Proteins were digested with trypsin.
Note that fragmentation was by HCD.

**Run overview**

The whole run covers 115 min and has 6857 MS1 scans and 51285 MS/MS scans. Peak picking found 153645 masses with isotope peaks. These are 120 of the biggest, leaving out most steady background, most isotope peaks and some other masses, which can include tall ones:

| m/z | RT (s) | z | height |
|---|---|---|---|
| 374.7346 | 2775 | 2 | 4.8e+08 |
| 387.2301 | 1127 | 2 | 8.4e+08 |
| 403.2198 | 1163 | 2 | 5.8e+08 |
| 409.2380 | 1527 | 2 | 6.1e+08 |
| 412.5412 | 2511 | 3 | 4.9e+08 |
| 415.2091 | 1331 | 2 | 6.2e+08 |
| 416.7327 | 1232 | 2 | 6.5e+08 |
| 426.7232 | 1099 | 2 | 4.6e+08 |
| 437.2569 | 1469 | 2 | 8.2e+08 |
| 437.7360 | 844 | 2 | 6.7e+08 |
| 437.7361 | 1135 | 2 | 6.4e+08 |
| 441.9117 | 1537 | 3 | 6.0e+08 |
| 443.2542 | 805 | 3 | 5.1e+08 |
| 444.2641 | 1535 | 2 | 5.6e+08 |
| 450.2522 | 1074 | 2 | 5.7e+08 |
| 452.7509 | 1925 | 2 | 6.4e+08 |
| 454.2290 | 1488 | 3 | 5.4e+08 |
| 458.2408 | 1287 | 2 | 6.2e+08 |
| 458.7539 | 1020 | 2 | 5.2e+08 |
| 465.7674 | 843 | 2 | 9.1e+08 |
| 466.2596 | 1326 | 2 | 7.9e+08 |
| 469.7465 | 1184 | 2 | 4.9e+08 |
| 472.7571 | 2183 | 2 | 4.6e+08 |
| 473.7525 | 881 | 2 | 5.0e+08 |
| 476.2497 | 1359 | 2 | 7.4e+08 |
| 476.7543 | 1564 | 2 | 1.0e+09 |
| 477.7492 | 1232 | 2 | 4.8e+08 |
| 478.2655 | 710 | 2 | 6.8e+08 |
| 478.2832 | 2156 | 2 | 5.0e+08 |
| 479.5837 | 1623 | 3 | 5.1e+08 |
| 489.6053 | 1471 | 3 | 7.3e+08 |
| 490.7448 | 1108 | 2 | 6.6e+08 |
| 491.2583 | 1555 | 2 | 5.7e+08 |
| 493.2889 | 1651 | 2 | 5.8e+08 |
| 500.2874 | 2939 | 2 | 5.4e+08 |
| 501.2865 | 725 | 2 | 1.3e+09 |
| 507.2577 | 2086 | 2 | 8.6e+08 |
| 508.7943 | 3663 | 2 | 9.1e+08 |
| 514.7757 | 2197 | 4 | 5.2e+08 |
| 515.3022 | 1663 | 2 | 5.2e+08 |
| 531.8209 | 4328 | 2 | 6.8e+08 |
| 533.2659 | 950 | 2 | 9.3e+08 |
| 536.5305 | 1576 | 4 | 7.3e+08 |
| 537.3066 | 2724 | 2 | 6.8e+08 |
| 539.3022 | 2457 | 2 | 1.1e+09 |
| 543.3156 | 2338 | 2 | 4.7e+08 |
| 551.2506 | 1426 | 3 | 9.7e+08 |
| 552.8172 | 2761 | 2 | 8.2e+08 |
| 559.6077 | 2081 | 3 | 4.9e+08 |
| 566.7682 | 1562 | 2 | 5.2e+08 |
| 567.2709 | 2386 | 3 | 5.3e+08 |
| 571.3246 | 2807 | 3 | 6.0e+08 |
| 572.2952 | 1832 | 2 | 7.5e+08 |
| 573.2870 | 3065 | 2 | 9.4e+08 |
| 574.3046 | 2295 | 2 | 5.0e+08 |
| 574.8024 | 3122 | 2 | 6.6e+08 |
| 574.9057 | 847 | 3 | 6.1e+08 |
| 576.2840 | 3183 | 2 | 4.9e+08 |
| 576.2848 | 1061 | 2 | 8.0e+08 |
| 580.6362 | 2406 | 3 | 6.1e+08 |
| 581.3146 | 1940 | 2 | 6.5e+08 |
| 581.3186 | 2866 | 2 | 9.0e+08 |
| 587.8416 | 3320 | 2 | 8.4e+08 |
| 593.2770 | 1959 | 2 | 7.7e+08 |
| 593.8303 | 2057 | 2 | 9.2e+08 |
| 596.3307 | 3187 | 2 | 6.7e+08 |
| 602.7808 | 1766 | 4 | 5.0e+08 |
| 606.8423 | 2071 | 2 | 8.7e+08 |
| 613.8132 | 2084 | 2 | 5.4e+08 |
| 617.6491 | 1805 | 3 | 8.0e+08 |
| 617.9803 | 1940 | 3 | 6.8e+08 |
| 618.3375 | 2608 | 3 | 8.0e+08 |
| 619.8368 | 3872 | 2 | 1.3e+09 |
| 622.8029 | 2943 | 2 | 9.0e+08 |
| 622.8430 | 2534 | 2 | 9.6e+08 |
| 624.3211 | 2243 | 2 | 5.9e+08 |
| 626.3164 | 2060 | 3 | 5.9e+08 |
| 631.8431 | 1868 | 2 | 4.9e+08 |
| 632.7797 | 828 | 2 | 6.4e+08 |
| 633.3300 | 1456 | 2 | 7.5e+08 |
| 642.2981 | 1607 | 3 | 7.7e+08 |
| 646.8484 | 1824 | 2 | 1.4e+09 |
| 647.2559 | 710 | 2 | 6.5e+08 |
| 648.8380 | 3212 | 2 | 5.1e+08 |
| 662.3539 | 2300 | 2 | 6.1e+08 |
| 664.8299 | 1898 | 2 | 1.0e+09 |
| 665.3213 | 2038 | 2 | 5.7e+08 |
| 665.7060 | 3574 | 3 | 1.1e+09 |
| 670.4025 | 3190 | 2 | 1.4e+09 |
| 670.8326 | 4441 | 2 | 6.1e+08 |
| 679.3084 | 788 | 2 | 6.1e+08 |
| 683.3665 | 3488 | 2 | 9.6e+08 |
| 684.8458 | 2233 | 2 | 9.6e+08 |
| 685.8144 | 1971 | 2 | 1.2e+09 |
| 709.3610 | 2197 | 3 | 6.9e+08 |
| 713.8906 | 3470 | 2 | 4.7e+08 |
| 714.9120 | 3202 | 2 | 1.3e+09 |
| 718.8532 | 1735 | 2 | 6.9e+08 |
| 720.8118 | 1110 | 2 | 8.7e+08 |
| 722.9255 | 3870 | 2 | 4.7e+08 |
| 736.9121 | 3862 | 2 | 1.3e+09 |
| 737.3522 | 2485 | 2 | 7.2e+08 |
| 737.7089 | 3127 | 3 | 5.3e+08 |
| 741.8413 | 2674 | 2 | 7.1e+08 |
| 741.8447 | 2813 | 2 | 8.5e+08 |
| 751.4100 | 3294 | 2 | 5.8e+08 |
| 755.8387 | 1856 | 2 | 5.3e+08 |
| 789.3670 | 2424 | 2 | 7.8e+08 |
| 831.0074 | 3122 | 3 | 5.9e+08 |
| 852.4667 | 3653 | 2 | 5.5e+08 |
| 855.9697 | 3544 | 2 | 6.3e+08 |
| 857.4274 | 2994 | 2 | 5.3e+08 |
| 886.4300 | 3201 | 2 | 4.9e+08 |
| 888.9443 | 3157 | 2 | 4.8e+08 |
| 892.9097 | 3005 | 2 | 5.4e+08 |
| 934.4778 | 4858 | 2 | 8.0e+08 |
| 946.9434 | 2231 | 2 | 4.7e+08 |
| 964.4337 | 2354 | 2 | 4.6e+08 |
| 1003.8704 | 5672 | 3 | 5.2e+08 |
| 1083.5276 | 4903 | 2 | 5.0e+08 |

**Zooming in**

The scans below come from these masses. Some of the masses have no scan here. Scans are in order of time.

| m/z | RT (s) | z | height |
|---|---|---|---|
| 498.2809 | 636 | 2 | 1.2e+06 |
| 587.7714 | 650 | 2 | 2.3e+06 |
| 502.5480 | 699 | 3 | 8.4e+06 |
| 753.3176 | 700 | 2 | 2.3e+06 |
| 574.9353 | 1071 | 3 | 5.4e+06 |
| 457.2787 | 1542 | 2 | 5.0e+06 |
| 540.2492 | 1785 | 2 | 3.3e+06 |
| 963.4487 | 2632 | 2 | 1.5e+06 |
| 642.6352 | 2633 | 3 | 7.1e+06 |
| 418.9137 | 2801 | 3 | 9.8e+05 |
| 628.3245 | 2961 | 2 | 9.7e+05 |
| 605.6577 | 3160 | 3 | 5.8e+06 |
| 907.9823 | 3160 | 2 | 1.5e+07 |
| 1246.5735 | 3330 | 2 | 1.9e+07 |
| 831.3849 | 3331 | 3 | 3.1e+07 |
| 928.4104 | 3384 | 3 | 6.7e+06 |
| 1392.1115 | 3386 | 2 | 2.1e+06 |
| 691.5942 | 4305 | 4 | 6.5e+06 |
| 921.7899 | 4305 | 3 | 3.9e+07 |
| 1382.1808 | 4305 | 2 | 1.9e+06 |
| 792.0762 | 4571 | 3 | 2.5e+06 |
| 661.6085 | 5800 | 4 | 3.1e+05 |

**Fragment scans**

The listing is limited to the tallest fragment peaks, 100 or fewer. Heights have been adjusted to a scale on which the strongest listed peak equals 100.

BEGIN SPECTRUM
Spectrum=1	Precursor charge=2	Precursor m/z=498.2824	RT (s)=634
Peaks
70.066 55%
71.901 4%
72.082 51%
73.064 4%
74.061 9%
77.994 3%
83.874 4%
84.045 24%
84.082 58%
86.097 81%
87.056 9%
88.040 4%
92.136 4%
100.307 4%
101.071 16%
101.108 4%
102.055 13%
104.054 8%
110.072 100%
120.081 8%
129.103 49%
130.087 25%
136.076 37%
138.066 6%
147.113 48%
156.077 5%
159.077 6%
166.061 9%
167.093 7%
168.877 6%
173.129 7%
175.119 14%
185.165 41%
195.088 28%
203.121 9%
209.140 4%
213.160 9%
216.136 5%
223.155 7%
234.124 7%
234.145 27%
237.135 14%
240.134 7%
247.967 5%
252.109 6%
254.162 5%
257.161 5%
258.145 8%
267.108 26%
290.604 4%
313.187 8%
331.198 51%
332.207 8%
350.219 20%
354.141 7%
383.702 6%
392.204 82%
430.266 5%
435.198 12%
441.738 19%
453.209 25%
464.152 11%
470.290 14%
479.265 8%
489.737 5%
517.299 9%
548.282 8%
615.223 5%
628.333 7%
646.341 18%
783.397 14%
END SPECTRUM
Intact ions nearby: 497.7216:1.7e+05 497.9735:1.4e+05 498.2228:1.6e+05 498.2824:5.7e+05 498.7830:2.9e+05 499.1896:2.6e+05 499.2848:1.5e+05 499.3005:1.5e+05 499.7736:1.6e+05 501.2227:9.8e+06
Fragment annotation: {"147.113": "y1 +K", "234.145": "y2 +S", "331.198": "y3 +P", "430.266": "y4 +V", "517.299": "y5 +S", "646.341": "y6 +E", "783.397": "y7 +H", "392.204": "y7++", "441.738": "y8++ +V", "213.160": "b2 +LV", "350.219": "b3 +H", "479.265": "b4 +E", "240.134": "b4++", "129.103": "y1-H2O", "130.087": "y1-NH3", "216.136": "y2-H2O", "313.187": "y3-H2O", "628.333": "y6-H2O", "332.207": "b3-H2O", "548.282": "b5-H2O", "185.165": "a2", "209.140": "internal-VH-CO", "237.135": "internal-VH", "267.108": "internal-HE", "354.141": "internal-HES", "453.209": "internal-VHES", "70.066": "Imm-P", "72.082": "Imm-V", "84.045": "Imm-E-H2O", "84.082": "Imm-K-NH3", "86.097": "Imm-L/I", "101.108": "Imm-K", "102.055": "Imm-E", "110.072": "Imm-H"}
Possible identities:
1. LVHESVPSK (99%)

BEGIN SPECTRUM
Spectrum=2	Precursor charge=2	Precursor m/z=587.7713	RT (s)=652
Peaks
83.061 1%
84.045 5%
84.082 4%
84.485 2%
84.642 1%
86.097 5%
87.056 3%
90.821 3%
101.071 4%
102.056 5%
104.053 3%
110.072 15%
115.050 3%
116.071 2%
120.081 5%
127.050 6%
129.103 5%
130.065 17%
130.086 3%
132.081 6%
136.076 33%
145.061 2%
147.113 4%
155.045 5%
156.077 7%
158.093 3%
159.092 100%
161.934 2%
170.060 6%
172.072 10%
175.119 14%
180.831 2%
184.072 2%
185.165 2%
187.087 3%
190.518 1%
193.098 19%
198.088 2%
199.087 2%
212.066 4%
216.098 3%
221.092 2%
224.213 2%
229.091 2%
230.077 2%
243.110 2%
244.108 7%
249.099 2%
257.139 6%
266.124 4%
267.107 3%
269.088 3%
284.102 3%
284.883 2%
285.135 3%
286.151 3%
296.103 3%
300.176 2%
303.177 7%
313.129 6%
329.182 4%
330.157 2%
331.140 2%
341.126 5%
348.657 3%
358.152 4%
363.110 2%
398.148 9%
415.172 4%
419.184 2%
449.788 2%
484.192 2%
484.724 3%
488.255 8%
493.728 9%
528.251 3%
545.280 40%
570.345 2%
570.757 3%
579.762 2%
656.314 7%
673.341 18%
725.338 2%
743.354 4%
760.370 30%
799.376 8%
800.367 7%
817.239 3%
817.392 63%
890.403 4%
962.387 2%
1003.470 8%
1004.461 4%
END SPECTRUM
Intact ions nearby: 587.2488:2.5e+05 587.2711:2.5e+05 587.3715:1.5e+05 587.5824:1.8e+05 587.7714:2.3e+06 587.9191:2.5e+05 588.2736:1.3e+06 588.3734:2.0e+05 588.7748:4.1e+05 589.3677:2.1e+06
Fragment annotation: {"175.119": "y1 +R", "303.177": "y2 +Q", "488.255": "y4 +GQ", "545.280": "y5 +G", "673.341": "y6 +Q", "760.370": "y7 +S", "817.392": "y8 +G", "1003.470": "y9 +W", "172.072": "b2 +GN", "358.152": "b3 +W", "415.172": "b4 +G", "158.093": "y1-NH3", "286.151": "y2-NH3", "528.251": "y5-NH3", "656.314": "y6-NH3", "799.376": "y8-H2O", "800.367": "y8-NH3", "493.728": "y9-NH3++", "155.045": "b2-NH3", "341.126": "b3-NH3", "398.148": "b4-NH3", "484.192": "b5-H2O", "330.157": "a3", "115.050": "internal-GG", "127.050": "internal-GS-H2O", "145.061": "internal-GS", "198.088": "internal-SQ-H2O", "216.098": "internal-SQ", "243.110": "internal-QGG", "244.108": "internal-WG", "313.129": "internal-WGS-H2O", "331.140": "internal-WGS", "84.045": "Imm-Q-NH3", "87.056": "Imm-N", "101.071": "Imm-Q", "159.092": "Imm-W"}
Possible identities:
1. GNWGSQGGQQR (99%)

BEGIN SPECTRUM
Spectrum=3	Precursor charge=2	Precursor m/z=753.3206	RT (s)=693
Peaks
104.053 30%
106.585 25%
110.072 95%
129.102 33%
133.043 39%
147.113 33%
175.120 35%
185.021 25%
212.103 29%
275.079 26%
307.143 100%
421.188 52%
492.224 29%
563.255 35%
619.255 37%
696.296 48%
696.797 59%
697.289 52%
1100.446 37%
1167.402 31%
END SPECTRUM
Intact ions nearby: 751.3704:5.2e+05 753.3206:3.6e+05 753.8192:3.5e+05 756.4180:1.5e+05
Fragment annotation: {"147.113": "y1 +K", "307.143": "y2 +C[Carbamidomethyl]", "421.188": "y3 +N", "492.224": "y4 +A", "563.255": "y5 +A", "1100.446": "y9", "619.255": "y10++ +H", "696.296": "y12++ +PG", "212.103": "b2 +NP", "129.102": "y1-H2O", "275.079": "internal-NC[Carbamidomethyl]", "104.053": "Imm-M", "110.072": "Imm-H", "133.043": "Imm-C(cam)", "696.797": "y12++ isotope"}
Possible identities:
1. NPGHDQYMAANC[Carbamidomethyl]K (99%)

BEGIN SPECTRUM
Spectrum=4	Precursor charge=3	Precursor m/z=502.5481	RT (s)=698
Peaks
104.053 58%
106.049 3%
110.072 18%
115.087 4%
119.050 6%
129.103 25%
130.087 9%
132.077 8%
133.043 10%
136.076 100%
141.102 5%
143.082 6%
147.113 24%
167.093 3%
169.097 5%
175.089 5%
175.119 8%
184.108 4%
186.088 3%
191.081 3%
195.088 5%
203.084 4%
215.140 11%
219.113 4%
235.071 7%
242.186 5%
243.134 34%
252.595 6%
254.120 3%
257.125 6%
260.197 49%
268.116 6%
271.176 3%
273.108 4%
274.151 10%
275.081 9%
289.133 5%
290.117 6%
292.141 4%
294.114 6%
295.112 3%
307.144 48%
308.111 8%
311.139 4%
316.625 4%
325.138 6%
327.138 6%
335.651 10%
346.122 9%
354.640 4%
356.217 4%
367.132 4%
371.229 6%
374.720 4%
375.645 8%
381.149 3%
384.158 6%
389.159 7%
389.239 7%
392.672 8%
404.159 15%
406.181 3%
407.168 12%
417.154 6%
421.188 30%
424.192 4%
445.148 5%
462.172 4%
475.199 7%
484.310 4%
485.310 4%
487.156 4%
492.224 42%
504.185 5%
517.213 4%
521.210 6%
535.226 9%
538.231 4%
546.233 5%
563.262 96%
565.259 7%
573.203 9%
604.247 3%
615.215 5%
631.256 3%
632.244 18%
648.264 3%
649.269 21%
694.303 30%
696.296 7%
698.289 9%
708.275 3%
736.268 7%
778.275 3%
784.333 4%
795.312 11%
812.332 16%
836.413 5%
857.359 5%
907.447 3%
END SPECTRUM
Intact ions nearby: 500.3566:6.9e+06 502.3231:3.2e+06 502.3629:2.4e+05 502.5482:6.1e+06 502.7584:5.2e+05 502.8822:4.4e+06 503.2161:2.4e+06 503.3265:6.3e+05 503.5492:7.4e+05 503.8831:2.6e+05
The same neutral mass as scan 3, at another charge and at about the same time. The peaks in common include scan 3's y1, y2, y3, y4, y5 and y12++.
Fragment annotation: {"147.113": "y1 +K", "307.144": "y2 +C[Carbamidomethyl]", "421.188": "y3 +N", "492.224": "y4 +A", "563.262": "y5 +A", "694.303": "y6 +M", "857.359": "y7 +Y", "696.296": "y12++", "406.181": "b4", "521.210": "b5 +D", "649.269": "b6 +Q", "325.138": "b6++", "812.332": "b7 +Y", "129.103": "y1-H2O", "130.087": "y1-NH3", "289.133": "y2-H2O", "290.117": "y2-NH3", "404.159": "y3-NH3", "475.199": "y4-NH3", "546.233": "y5-NH3", "389.159": "b4-NH3", "504.185": "b5-NH3", "252.595": "b5-NH3++", "631.256": "b6-H2O", "632.244": "b6-NH3", "316.625": "b6-NH3++", "795.312": "b7-NH3", "184.108": "a2", "784.333": "a7", "115.087": "internal-AA-CO", "143.082": "internal-AA", "167.093": "internal-GH-CO", "175.089": "internal-MA-CO", "186.088": "internal-AN", "195.088": "internal-GH", "203.084": "internal-MA", "257.125": "internal-AAN", "275.081": "internal-NC[Carbamidomethyl]", "292.141": "internal-PGH", "295.112": "internal-YM", "407.168": "internal-PGHD", "417.154": "internal-AANC[Carbamidomethyl]", "535.226": "internal-PGHDQ", "698.289": "internal-PGHDQY", "104.053": "Imm-M", "110.072": "Imm-H", "133.043": "Imm-C(cam)", "136.076": "Imm-Y"}
Possible identities:
1. NPGHDQYMAANC[Carbamidomethyl]K (99%)

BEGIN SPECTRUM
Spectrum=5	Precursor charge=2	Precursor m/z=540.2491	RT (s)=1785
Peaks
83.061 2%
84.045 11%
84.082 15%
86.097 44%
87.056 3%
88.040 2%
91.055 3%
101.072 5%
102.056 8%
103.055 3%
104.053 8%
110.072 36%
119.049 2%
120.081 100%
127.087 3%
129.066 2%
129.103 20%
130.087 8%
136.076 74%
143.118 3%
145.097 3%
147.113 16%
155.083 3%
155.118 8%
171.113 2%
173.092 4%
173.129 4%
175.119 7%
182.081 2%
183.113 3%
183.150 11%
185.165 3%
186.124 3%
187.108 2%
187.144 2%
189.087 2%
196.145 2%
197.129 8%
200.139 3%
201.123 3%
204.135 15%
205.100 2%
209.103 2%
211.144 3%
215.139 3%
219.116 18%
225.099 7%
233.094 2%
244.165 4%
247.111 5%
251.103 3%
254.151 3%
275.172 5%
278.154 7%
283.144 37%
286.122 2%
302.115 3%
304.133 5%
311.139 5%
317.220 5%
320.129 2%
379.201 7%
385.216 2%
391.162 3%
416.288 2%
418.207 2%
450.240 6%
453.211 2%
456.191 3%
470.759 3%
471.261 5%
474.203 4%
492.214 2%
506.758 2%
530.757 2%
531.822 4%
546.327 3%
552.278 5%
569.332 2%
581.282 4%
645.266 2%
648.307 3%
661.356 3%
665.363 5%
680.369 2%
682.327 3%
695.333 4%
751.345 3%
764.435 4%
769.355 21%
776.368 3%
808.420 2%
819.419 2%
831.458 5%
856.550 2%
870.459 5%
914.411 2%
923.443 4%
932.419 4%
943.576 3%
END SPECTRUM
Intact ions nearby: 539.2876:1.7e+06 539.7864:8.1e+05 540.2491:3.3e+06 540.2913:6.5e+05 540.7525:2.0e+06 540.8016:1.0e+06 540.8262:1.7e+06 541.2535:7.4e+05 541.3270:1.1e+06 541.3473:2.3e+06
Fragment annotation: {"147.113": "y1 +K", "278.154": "y2 +M", "379.201": "y3 +T", "450.240": "y4 +A", "581.282": "y5 +M", "682.327": "y6 +T", "769.355": "y7 +S", "932.419": "y8 +Y", "311.139": "b2 +FY", "129.103": "y1-H2O", "130.087": "y1-NH3", "751.345": "y7-H2O", "914.411": "y8-H2O", "283.144": "a2", "145.097": "internal-AT-CO", "155.083": "internal-AT-H2O", "173.092": "internal-AT", "189.087": "internal-ST", "205.100": "internal-TM-CO", "233.094": "internal-TM", "251.103": "internal-YS", "302.115": "internal-STM-H2O", "320.129": "internal-STM", "391.162": "internal-STMA", "84.082": "Imm-K-NH3", "104.053": "Imm-M", "120.081": "Imm-F", "136.076": "Imm-Y"}
Possible identities:
1. FYSTMATMK (99%)
Probably co-isolated: M[Oxidation]VGLDTGLAGK (2+), giving y2 204.135, b2 247.111, y3 275.172, b3 304.133, y6 546.327, y7 661.356, y9 831.458

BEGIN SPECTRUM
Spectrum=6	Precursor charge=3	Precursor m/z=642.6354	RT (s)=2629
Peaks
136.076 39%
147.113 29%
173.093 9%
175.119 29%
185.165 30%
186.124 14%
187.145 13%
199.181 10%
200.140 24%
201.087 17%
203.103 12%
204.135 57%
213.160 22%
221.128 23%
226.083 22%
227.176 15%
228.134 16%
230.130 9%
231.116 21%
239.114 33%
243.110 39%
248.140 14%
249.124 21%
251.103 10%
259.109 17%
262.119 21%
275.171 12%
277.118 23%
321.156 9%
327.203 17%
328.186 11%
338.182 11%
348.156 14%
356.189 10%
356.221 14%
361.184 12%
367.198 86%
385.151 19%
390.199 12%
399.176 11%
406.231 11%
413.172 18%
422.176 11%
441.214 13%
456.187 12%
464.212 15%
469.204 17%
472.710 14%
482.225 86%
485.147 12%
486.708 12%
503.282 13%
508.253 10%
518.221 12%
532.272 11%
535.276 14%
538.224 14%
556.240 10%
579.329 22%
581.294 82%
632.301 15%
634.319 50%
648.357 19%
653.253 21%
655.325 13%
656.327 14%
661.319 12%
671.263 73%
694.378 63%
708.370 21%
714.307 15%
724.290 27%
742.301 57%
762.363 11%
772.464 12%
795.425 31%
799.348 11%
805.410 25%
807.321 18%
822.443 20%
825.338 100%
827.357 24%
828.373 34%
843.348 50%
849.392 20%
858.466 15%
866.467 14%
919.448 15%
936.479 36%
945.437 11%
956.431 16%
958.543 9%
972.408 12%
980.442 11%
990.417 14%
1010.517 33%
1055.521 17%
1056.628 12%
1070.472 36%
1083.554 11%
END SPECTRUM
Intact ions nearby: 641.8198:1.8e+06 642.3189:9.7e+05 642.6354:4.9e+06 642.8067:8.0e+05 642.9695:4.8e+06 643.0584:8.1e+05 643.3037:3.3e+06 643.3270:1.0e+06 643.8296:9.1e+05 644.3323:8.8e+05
Fragment annotation: {"147.113": "y1 +K", "204.135": "y2 +G", "367.198": "y3 +Y", "482.225": "y4 +D", "581.294": "y5 +V", "694.378": "y6 +L", "822.443": "y7 +Q", "936.479": "y8 +N", "1083.554": "y9 +F", "239.114": "b2 +HT", "469.204": "b4 +ET", "556.240": "b5 +S", "671.263": "b6 +D", "742.301": "b7 +A", "843.348": "b8 +T", "422.176": "b8++", "990.417": "b9 +F", "186.124": "y2-H2O", "464.212": "y4-H2O", "805.410": "y7-NH3", "919.448": "y8-NH3", "538.224": "b5-H2O", "653.253": "b6-H2O", "724.290": "b7-H2O", "825.338": "b8-H2O", "413.172": "b8-H2O++", "972.408": "b9-H2O", "486.708": "b9-H2O++", "714.307": "a7", "173.093": "internal-AT", "185.165": "internal-LV-CO", "213.160": "internal-LV", "221.128": "internal-TF-CO", "243.110": "internal-NQ", "249.124": "internal-TF", "262.119": "internal-FN", "328.186": "internal-LVD", "136.076": "Imm-Y"}
Possible identities:
1. HTETSDATFNQLVDYGK (99%)

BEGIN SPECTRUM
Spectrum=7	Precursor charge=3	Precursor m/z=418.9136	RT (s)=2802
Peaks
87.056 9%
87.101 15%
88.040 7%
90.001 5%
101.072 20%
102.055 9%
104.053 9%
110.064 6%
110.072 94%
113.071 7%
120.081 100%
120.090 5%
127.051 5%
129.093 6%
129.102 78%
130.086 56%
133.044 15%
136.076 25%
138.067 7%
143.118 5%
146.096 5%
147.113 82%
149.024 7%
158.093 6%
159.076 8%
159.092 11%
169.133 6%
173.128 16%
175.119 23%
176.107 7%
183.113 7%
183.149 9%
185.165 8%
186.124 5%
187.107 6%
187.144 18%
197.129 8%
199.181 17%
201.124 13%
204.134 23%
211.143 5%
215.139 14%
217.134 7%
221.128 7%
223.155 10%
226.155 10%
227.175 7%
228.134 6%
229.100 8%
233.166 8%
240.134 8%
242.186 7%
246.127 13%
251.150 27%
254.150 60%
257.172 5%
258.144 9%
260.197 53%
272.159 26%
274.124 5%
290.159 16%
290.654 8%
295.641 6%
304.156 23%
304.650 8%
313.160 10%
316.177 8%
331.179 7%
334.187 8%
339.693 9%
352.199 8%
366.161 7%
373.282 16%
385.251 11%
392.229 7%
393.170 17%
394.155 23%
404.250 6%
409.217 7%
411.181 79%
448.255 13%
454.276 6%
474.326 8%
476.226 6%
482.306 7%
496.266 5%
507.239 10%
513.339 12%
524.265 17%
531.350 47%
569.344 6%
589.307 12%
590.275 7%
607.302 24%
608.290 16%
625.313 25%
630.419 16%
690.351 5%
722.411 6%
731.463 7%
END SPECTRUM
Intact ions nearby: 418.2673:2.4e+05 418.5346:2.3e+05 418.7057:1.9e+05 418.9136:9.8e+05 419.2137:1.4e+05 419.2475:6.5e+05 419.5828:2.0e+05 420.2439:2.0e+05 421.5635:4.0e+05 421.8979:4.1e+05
Fragment annotation: {"147.113": "y1 +K", "260.197": "y2 +L", "373.282": "y3 +L", "187.144": "y3++", "474.326": "y4 +T", "531.350": "y5 +G", "630.419": "y6 +V", "731.463": "y7 +T", "274.124": "b2 +C[Carbamidomethyl]L", "411.181": "b3 +H", "524.265": "b4 +L", "625.313": "b5 +T", "313.160": "b5++", "129.102": "y1-H2O", "130.086": "y1-NH3", "242.186": "y2-H2O", "513.339": "y5-H2O", "257.172": "y5-H2O++", "482.306": "y9-H2O++", "393.170": "b3-H2O", "607.302": "b5-H2O", "304.156": "b5-H2O++", "133.044": "a1", "246.127": "a2", "159.076": "internal-GT", "173.128": "internal-TV-CO", "183.113": "internal-TV-H2O", "197.129": "internal-LT-H2O", "199.181": "internal-LL-CO", "201.124": "internal-TV", "215.139": "internal-LT", "223.155": "internal-LH-CO", "227.175": "internal-LL", "240.134": "internal-TVG-H2O", "251.150": "internal-LH", "254.150": "internal-GTL-H2O", "258.144": "internal-TVG", "272.159": "internal-GTL", "334.187": "internal-HLT-H2O", "352.199": "internal-HLT", "110.072": "Imm-H"}
Possible identities:
1. C[Carbamidomethyl]LHLTVGTLLK (99%)

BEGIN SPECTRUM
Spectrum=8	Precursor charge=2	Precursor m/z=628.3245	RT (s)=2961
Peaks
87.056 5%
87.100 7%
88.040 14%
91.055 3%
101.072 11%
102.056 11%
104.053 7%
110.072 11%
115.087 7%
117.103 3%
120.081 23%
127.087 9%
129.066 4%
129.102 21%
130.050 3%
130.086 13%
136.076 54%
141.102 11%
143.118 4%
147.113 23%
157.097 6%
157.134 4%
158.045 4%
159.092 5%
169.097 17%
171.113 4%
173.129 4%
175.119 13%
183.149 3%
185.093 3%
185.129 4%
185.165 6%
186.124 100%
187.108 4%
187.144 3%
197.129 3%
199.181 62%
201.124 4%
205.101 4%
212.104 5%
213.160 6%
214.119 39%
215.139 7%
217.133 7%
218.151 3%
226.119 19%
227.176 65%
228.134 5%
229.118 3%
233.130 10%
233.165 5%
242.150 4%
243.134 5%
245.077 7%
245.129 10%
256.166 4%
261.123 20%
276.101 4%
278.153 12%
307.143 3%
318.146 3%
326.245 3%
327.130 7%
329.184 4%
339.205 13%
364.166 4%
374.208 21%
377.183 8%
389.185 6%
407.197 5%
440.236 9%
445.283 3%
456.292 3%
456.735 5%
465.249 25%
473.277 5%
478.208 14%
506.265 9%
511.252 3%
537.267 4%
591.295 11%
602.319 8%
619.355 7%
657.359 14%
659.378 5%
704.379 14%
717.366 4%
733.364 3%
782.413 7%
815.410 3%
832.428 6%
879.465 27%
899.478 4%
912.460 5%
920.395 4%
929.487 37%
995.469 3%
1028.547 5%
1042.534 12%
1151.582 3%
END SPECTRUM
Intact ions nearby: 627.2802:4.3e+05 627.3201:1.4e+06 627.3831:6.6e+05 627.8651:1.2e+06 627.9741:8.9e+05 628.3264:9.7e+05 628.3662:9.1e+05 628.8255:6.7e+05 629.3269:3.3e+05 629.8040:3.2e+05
Fragment annotation: {"147.113": "y1 +K", "278.153": "y2 +M", "407.197": "y3 +E", "506.265": "y4 +V", "619.355": "y5 +L", "782.413": "y6 +Y", "879.465": "y7 +P", "440.236": "y7++", "1042.534": "y8 +Y", "214.119": "b2 +NV", "377.183": "b3 +Y", "129.102": "y1-H2O", "130.086": "y1-NH3", "389.185": "y3-H2O", "602.319": "y5-NH3", "733.364": "b6-NH3", "832.428": "b7-NH3", "87.056": "a1", "186.124": "a2", "374.208": "internal-PYL", "473.277": "internal-PYLV", "102.056": "Imm-E", "104.053": "Imm-M", "136.076": "Imm-Y"}
Possible identities:
1. NVYPYLVEMK (99%)

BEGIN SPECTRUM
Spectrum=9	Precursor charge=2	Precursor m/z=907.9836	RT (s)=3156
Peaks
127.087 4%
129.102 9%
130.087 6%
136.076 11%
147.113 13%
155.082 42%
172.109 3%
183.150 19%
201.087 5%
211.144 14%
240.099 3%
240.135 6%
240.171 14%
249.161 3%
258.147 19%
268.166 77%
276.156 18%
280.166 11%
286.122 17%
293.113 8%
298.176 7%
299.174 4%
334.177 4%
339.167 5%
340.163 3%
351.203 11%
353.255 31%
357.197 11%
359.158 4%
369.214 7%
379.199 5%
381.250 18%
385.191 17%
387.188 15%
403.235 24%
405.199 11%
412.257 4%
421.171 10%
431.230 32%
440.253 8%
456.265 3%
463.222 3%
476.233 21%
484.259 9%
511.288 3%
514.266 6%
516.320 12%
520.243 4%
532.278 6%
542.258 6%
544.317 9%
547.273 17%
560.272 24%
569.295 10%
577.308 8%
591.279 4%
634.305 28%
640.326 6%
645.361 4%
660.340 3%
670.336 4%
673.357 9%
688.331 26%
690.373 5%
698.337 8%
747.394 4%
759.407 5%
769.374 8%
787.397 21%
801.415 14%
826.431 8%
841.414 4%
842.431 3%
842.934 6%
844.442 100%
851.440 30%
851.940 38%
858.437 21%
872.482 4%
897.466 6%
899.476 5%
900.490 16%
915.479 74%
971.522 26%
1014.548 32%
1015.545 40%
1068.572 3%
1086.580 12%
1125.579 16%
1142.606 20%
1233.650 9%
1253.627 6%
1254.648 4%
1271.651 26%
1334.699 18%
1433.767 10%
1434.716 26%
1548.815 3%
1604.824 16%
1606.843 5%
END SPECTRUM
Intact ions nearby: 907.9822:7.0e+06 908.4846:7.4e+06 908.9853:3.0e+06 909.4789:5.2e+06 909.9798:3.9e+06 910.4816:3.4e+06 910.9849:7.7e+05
Fragment annotation: {"147.113": "y1 +K", "276.156": "y2 +E", "405.199": "y3 +E", "476.233": "y4 +A", "547.273": "y5 +A", "634.305": "y6 +S", "747.394": "y7 +L", "844.442": "y8 +P", "915.479": "y9 +A", "1014.548": "y10 +V", "1142.606": "y11 +Q", "1271.651": "y12 +E", "1434.716": "y13 +Y", "1604.824": "y15 +GL", "851.440": "y16++ +P", "211.144": "b2 +IP", "268.166": "b3 +G", "381.250": "b4 +L", "544.317": "b5 +Y", "673.357": "b6 +E", "801.415": "b7 +Q", "900.490": "b8 +V", "971.522": "b9 +A", "1068.572": "b10 +P", "129.102": "y1-H2O", "130.087": "y1-NH3", "258.147": "y2-H2O", "387.188": "y3-H2O", "826.431": "y8-H2O", "897.466": "y9-H2O", "1125.579": "y11-NH3", "842.431": "y16-H2O++", "842.934": "y16-NH3++", "183.150": "a2", "240.171": "a3", "353.255": "a4", "516.320": "a5", "645.361": "a6", "899.476": "parent-NH3++", "127.087": "internal-PG-CO", "155.082": "internal-PG", "201.087": "internal-AE", "280.166": "internal-PLS-H2O", "293.113": "internal-YE", "298.176": "internal-PLS", "299.174": "internal-QVA", "334.177": "internal-GLY", "359.158": "internal-SAAE", "369.214": "internal-APLS", "421.171": "internal-YEQ", "431.230": "internal-PGLY", "440.253": "internal-PLSAA", "463.222": "internal-GLYE", "520.243": "internal-YEQV", "560.272": "internal-PGLYE", "569.295": "internal-PLSAAE", "688.331": "internal-PGLYEQ", "136.076": "Imm-Y", "851.940": "y16++ isotope", "1015.545": "y10 isotope"}
Possible identities:
1. IPGLYEQVAPLSAAEEK (99%)

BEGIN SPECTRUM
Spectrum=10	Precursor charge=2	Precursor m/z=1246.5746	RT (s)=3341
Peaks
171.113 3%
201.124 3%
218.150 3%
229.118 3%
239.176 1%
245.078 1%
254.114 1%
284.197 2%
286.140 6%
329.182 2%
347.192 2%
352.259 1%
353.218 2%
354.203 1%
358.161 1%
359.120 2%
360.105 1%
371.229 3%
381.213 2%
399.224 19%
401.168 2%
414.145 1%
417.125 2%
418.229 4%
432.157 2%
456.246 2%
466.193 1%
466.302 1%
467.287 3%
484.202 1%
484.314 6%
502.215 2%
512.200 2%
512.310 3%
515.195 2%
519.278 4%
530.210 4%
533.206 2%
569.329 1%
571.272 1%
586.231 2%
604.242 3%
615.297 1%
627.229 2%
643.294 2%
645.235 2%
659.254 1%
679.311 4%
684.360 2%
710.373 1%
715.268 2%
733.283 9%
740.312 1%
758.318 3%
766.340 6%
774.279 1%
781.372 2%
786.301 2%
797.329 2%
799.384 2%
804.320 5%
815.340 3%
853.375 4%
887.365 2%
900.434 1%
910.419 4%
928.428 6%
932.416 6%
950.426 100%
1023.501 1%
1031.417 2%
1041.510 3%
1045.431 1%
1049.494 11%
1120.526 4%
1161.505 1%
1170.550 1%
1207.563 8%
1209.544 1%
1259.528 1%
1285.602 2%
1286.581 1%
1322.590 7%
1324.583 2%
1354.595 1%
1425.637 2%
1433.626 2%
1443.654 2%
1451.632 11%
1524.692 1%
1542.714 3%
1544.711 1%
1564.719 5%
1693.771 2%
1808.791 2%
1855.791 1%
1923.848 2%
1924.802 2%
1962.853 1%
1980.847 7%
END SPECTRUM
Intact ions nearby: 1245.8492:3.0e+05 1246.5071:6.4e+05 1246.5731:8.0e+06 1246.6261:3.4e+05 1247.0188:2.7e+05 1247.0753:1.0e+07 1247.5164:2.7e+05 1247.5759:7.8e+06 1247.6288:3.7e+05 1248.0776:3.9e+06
Fragment annotation: {"218.150": "y2 +AK", "347.192": "y3 +E", "418.229": "y4 +A", "519.278": "y5 +T", "679.311": "y6 +C[Carbamidomethyl]", "766.340": "y7 +S", "853.375": "y8 +S", "950.426": "y9 +P", "1049.494": "y10 +V", "1120.526": "y11 +A", "1207.563": "y12 +S", "1322.590": "y13 +D", "1451.632": "y14 +E", "1564.719": "y15 +I", "1693.771": "y16 +E", "1808.791": "y17 +D", "1980.847": "y19 +GD", "1161.505": "y22++ +LDI", "171.113": "b2 +LG", "284.197": "b3 +L", "399.224": "b4 +D", "512.310": "b5 +I", "569.329": "b6 +G", "684.360": "b7 +D", "799.384": "b8 +D", "928.428": "b9 +E", "1041.510": "b10 +I", "1170.550": "b11 +E", "1443.654": "b14 +DSA", "1542.714": "b15 +V", "201.124": "y2-NH3", "329.182": "y3-H2O", "932.416": "y9-H2O", "1433.626": "y14-H2O", "381.213": "b4-H2O", "781.372": "b8-H2O", "910.419": "b9-H2O", "1023.501": "b10-H2O", "1354.595": "b13-H2O", "1425.637": "b14-H2O", "1524.692": "b15-H2O", "371.229": "a4", "484.314": "a5", "900.434": "a9", "229.118": "internal-LD", "245.078": "internal-DE", "286.140": "internal-GLD", "358.161": "internal-DEI", "360.105": "internal-DDE", "401.168": "internal-DIGD", "417.125": "internal-GDDE", "432.157": "internal-PSSC[Carbamidomethyl]", "533.206": "internal-PSSC[Carbamidomethyl]T", "604.242": "internal-PSSC[Carbamidomethyl]TA"}
Possible identities:
1. LGLDIGDDEIEDSAVPSSC[Carbamidomethyl]TAEAK (99%)

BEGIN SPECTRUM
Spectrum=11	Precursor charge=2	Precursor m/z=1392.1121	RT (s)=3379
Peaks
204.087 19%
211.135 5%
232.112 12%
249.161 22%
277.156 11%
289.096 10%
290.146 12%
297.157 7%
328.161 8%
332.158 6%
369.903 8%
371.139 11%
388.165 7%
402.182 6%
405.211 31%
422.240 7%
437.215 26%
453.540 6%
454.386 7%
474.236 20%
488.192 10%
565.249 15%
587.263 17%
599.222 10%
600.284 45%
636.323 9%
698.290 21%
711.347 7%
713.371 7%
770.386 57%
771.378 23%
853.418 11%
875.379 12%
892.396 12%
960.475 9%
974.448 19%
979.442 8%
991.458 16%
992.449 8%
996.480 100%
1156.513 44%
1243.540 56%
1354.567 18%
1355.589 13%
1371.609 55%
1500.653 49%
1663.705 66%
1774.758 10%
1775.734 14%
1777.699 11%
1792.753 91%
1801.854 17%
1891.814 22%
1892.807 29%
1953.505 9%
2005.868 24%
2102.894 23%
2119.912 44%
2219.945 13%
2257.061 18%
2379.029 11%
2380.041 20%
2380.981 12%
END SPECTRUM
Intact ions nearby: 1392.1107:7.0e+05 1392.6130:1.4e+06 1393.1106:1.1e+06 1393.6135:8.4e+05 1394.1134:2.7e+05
Fragment annotation: {"290.146": "y2 +DR", "437.215": "y3 +F", "600.284": "y4 +Y", "713.371": "y5 +L", "770.386": "y6 +G", "996.480": "y8 +PE", "1156.513": "y9 +C[Carbamidomethyl]", "1243.540": "y10 +S", "1371.609": "y11 +Q", "1500.653": "y12 +E", "1663.705": "y13 +Y", "1792.753": "y14 +E", "1891.814": "y15 +V", "2005.868": "y16 +N", "2119.912": "y17 +N", "2379.029": "y19 +C[Carbamidomethyl]V", "277.156": "b2 +YL", "405.211": "b3 +Q", "565.249": "b4 +C[Carbamidomethyl]", "892.396": "b7 +VNN", "991.458": "b8 +V", "979.442": "y8-NH3", "1354.567": "y11-NH3", "1774.758": "y14-H2O", "1775.734": "y14-NH3", "2102.894": "y17-NH3", "875.379": "b7-NH3", "974.448": "b8-NH3", "249.161": "a2", "289.096": "internal-QC[Carbamidomethyl]", "328.161": "internal-VNN", "388.165": "internal-QC[Carbamidomethyl]V", "402.182": "internal-LQC[Carbamidomethyl]", "488.192": "internal-C[Carbamidomethyl]VNN", "1892.807": "y15 isotope", "2380.041": "y19 isotope"}
Possible identities:
1. YLQC[Carbamidomethyl]VNNVEYEQSC[Carbamidomethyl]PEGLYFDR (99%)

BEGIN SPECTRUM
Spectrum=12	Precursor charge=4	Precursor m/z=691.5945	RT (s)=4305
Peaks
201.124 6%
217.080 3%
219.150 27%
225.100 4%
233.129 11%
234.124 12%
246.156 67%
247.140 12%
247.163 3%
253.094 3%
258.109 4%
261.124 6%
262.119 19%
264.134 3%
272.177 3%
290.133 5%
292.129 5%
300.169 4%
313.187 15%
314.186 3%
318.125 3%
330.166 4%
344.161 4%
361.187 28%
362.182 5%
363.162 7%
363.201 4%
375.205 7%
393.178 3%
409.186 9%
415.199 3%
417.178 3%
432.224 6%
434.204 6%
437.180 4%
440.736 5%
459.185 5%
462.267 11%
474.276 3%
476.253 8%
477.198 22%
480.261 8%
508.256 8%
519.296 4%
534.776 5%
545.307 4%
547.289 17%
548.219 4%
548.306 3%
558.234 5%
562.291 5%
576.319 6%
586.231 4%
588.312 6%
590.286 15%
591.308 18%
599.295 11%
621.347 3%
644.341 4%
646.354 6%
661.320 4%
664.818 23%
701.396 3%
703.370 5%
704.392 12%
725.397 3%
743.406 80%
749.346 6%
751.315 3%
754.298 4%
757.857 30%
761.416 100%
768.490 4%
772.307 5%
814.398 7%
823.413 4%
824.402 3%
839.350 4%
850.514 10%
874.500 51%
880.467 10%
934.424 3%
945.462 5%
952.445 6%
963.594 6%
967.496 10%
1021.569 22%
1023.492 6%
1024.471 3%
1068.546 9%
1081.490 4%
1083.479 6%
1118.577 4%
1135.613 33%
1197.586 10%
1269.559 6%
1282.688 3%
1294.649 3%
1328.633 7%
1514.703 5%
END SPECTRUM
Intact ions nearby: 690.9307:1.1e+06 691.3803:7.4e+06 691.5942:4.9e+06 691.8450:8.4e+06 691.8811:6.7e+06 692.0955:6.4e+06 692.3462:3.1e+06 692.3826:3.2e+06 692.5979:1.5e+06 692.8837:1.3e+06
Fragment annotation: {"246.156": "y2 +AR", "361.187": "y3 +D", "432.224": "y4 +A", "545.307": "y5 +I", "646.354": "y6 +T", "743.406": "y7 +P", "880.467": "y8 +H", "440.736": "y8++", "967.496": "y9 +S", "1068.546": "y10 +T", "534.776": "y10++", "1197.586": "y11 +E", "599.295": "y11++", "1328.633": "y12 +M", "664.818": "y12++", "1514.703": "y13 +W", "757.857": "y13++", "814.398": "y14++ +I", "313.187": "b3 +AIQ", "476.253": "b4 +Y", "547.289": "b5 +A", "644.341": "b6 +P", "344.161": "y3-NH3", "415.199": "y4-NH3", "725.397": "y7-H2O", "363.201": "y7-H2O++", "590.286": "y11-H2O++", "749.346": "y13-NH3++", "519.296": "a5", "258.109": "internal-ADA", "330.166": "internal-TDL", "477.198": "internal-PYTD", "548.219": "internal-WMET", "703.370": "internal-PYTDLI"}
Possible identities:
1. AIQYAPYTDLIWMETSHPTIADAR (99%)
Probably co-isolated: VFNFLGLEVSTR (2+), giving y4 462.267, b4 508.256, y5 591.308, y6 704.392, y7 761.416, y8 874.500, y9 1021.569, y10 1135.613, y11 1282.688

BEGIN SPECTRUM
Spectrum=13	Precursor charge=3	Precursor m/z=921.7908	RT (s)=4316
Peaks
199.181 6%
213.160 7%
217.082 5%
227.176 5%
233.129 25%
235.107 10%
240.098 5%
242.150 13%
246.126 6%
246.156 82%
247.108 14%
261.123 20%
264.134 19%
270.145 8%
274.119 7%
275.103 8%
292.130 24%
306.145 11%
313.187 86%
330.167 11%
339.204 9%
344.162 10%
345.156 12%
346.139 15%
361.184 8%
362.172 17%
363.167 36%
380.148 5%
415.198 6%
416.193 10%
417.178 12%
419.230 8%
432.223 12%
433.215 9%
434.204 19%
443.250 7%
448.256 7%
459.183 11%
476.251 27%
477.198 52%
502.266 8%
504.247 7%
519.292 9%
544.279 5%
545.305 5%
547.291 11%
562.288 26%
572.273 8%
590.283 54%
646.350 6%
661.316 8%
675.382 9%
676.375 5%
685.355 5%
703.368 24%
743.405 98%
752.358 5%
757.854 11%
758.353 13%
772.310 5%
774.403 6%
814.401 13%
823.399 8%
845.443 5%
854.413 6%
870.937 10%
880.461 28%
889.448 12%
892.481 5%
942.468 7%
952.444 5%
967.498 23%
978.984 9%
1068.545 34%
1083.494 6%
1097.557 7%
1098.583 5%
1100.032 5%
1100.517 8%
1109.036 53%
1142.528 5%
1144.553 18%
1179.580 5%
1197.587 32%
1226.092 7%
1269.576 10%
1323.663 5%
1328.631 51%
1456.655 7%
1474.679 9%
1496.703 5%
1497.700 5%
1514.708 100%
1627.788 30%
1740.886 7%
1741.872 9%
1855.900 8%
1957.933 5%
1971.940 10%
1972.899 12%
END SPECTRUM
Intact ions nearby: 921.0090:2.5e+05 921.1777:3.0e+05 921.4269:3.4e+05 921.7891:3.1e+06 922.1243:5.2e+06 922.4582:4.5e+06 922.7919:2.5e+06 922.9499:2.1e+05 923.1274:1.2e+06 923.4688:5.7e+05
Same neutral mass as scan 12, at another charge and at about the same time. The peaks in common include scan 12's y8, y9, y10, y11, y12, y13, y13++ and y14++.
Fragment annotation: {"246.156": "y2 +AR", "361.184": "y3 +D", "432.223": "y4 +A", "545.305": "y5 +I", "646.350": "y6 +T", "743.405": "y7 +P", "880.461": "y8 +H", "967.498": "y9 +S", "1068.545": "y10 +T", "1197.587": "y11 +E", "1328.631": "y12 +M", "1514.708": "y13 +W", "757.854": "y13++", "1627.788": "y14 +I", "814.401": "y14++", "1740.886": "y15 +L", "870.937": "y15++", "1855.900": "y16 +D", "978.984": "y17++ +T", "1109.036": "y19++ +PY", "1144.553": "y20++ +A", "1226.092": "y21++ +Y", "313.187": "b3 +AIQ", "476.251": "b4 +Y", "547.291": "b5 +A", "415.198": "y4-NH3", "1179.580": "y11-H2O", "1496.703": "y13-H2O", "1100.032": "y19-H2O++", "1100.517": "y19-NH3++", "448.256": "a4", "519.292": "a5", "199.181": "internal-LI-CO", "217.082": "internal-TD", "227.176": "internal-LI", "233.129": "internal-PY-CO", "235.107": "internal-YA", "242.150": "internal-IQ", "261.123": "internal-PY", "264.134": "internal-QY-CO", "292.130": "internal-QY", "330.167": "internal-TDL", "344.162": "internal-PYT-H2O", "362.172": "internal-PYT", "363.167": "internal-QYA", "380.148": "internal-YTD", "443.250": "internal-TDLI", "477.198": "internal-PYTD", "590.283": "internal-PYTDL", "703.368": "internal-PYTDLI", "758.353": "y13++ isotope", "1497.700": "y13-H2O isotope"}
Possible identities:
1. AIQYAPYTDLIWMETSHPTIADAR (99%)

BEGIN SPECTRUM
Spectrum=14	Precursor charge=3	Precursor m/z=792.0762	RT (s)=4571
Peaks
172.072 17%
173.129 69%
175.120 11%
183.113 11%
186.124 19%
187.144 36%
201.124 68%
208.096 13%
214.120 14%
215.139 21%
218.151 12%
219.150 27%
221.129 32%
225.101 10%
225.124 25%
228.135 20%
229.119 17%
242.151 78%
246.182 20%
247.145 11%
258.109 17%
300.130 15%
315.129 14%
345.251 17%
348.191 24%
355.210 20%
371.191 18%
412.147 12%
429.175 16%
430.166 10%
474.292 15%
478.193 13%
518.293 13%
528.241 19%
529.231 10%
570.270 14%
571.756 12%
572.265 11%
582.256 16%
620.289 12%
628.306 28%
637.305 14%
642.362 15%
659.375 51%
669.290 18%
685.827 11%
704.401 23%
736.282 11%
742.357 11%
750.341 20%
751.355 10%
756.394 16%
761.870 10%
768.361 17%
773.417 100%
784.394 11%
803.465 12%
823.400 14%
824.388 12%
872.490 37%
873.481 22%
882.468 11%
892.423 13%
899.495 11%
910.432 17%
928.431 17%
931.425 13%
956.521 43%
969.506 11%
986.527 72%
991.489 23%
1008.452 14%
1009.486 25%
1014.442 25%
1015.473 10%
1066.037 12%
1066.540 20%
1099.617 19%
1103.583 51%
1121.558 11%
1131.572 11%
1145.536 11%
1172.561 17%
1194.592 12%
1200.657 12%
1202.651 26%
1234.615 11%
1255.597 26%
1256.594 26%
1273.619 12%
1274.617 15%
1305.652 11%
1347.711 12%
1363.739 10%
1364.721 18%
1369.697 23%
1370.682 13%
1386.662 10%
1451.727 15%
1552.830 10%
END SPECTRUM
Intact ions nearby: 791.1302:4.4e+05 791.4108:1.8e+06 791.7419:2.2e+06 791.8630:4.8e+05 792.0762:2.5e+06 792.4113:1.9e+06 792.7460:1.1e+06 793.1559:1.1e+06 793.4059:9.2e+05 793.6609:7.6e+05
Fragment annotation: {"218.151": "y2 +AK", "355.210": "y3 +H", "642.362": "y6 +SSI", "899.495": "y9 +GSL", "956.521": "y10 +G", "1103.583": "y11 +F", "1202.651": "y12 +V", "201.124": "b2 +TV", "348.191": "b3 +F", "1172.561": "b10", "882.468": "y9-NH3", "183.113": "b2-H2O", "173.129": "a2"}
Possible identities:
1. TVFVFSQDFTVFGGSLSSIHAK (90%)
Probably co-isolated: LQESEVHSVYTLNVNGQEVVK (3+), giving b2 242.151, y2 246.182, y3 345.251, b3 371.191, y4 474.292, y6 659.375, y7 773.417, b7 823.400, y8 872.490, b8 910.432, y9 986.527, y10 1099.617, y11 1200.657

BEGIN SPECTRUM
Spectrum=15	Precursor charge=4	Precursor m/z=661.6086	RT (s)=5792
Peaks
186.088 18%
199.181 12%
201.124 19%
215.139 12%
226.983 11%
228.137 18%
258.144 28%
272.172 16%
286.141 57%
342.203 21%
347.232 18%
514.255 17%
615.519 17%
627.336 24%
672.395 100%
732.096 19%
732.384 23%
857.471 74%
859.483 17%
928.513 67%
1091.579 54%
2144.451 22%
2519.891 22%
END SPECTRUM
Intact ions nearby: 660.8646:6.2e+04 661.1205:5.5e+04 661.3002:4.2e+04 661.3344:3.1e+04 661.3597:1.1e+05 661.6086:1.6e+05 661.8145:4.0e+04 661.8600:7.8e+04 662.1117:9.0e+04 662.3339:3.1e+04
Fragment annotation: {"347.232": "y3 +TVK", "672.395": "y6 +PLD", "857.471": "y8 +GQ", "928.513": "y9 +A", "1091.579": "y10 +Y", "286.141": "b3 +DGI", "514.255": "b5 +ID", "627.336": "b6 +L", "258.144": "a3", "186.088": "internal-AN", "201.124": "internal-TV", "228.137": "internal-GGI", "342.203": "internal-IID"}
Possible identities:
1. DGIIDLLAGTAGGIANVYAGQPLDTVK via the M+1 peak (90%)

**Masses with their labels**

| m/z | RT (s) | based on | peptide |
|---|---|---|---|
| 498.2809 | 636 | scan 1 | LVHESVPSK |
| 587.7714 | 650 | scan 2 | GNWGSQGGQQR |
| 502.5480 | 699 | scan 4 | NPGHDQYMAANC[Carbamidomethyl]K |
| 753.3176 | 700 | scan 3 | NPGHDQYMAANC[Carbamidomethyl]K |
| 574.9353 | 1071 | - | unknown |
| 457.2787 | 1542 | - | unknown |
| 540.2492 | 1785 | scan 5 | FYSTMATMK |
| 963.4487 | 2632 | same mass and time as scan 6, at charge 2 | HTETSDATFNQLVDYGK |
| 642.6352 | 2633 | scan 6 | HTETSDATFNQLVDYGK |
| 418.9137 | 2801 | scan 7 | C[Carbamidomethyl]LHLTVGTLLK |
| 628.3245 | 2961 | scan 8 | NVYPYLVEMK |
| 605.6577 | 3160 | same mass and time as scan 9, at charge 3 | IPGLYEQVAPLSAAEEK |
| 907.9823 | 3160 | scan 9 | IPGLYEQVAPLSAAEEK |
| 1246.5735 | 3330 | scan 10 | LGLDIGDDEIEDSAVPSSC[Carbamidomethyl]TAEAK |
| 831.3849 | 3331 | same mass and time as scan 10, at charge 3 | LGLDIGDDEIEDSAVPSSC[Carbamidomethyl]TAEAK |
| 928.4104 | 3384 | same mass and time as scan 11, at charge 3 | YLQC[Carbamidomethyl]VNNVEYEQSC[Carbamidomethyl]PEGLYFDR |
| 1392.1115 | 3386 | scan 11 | YLQC[Carbamidomethyl]VNNVEYEQSC[Carbamidomethyl]PEGLYFDR |
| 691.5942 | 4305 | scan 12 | AIQYAPYTDLIWMETSHPTIADAR |
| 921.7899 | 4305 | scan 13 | AIQYAPYTDLIWMETSHPTIADAR |
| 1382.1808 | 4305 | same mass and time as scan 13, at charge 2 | AIQYAPYTDLIWMETSHPTIADAR |
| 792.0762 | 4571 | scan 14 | TVFVFSQDFTVFGGSLSSIHAK |
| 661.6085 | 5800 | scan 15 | DGIIDLLAGTAGGIANVYAGQPLDTVK via the M+1 peak |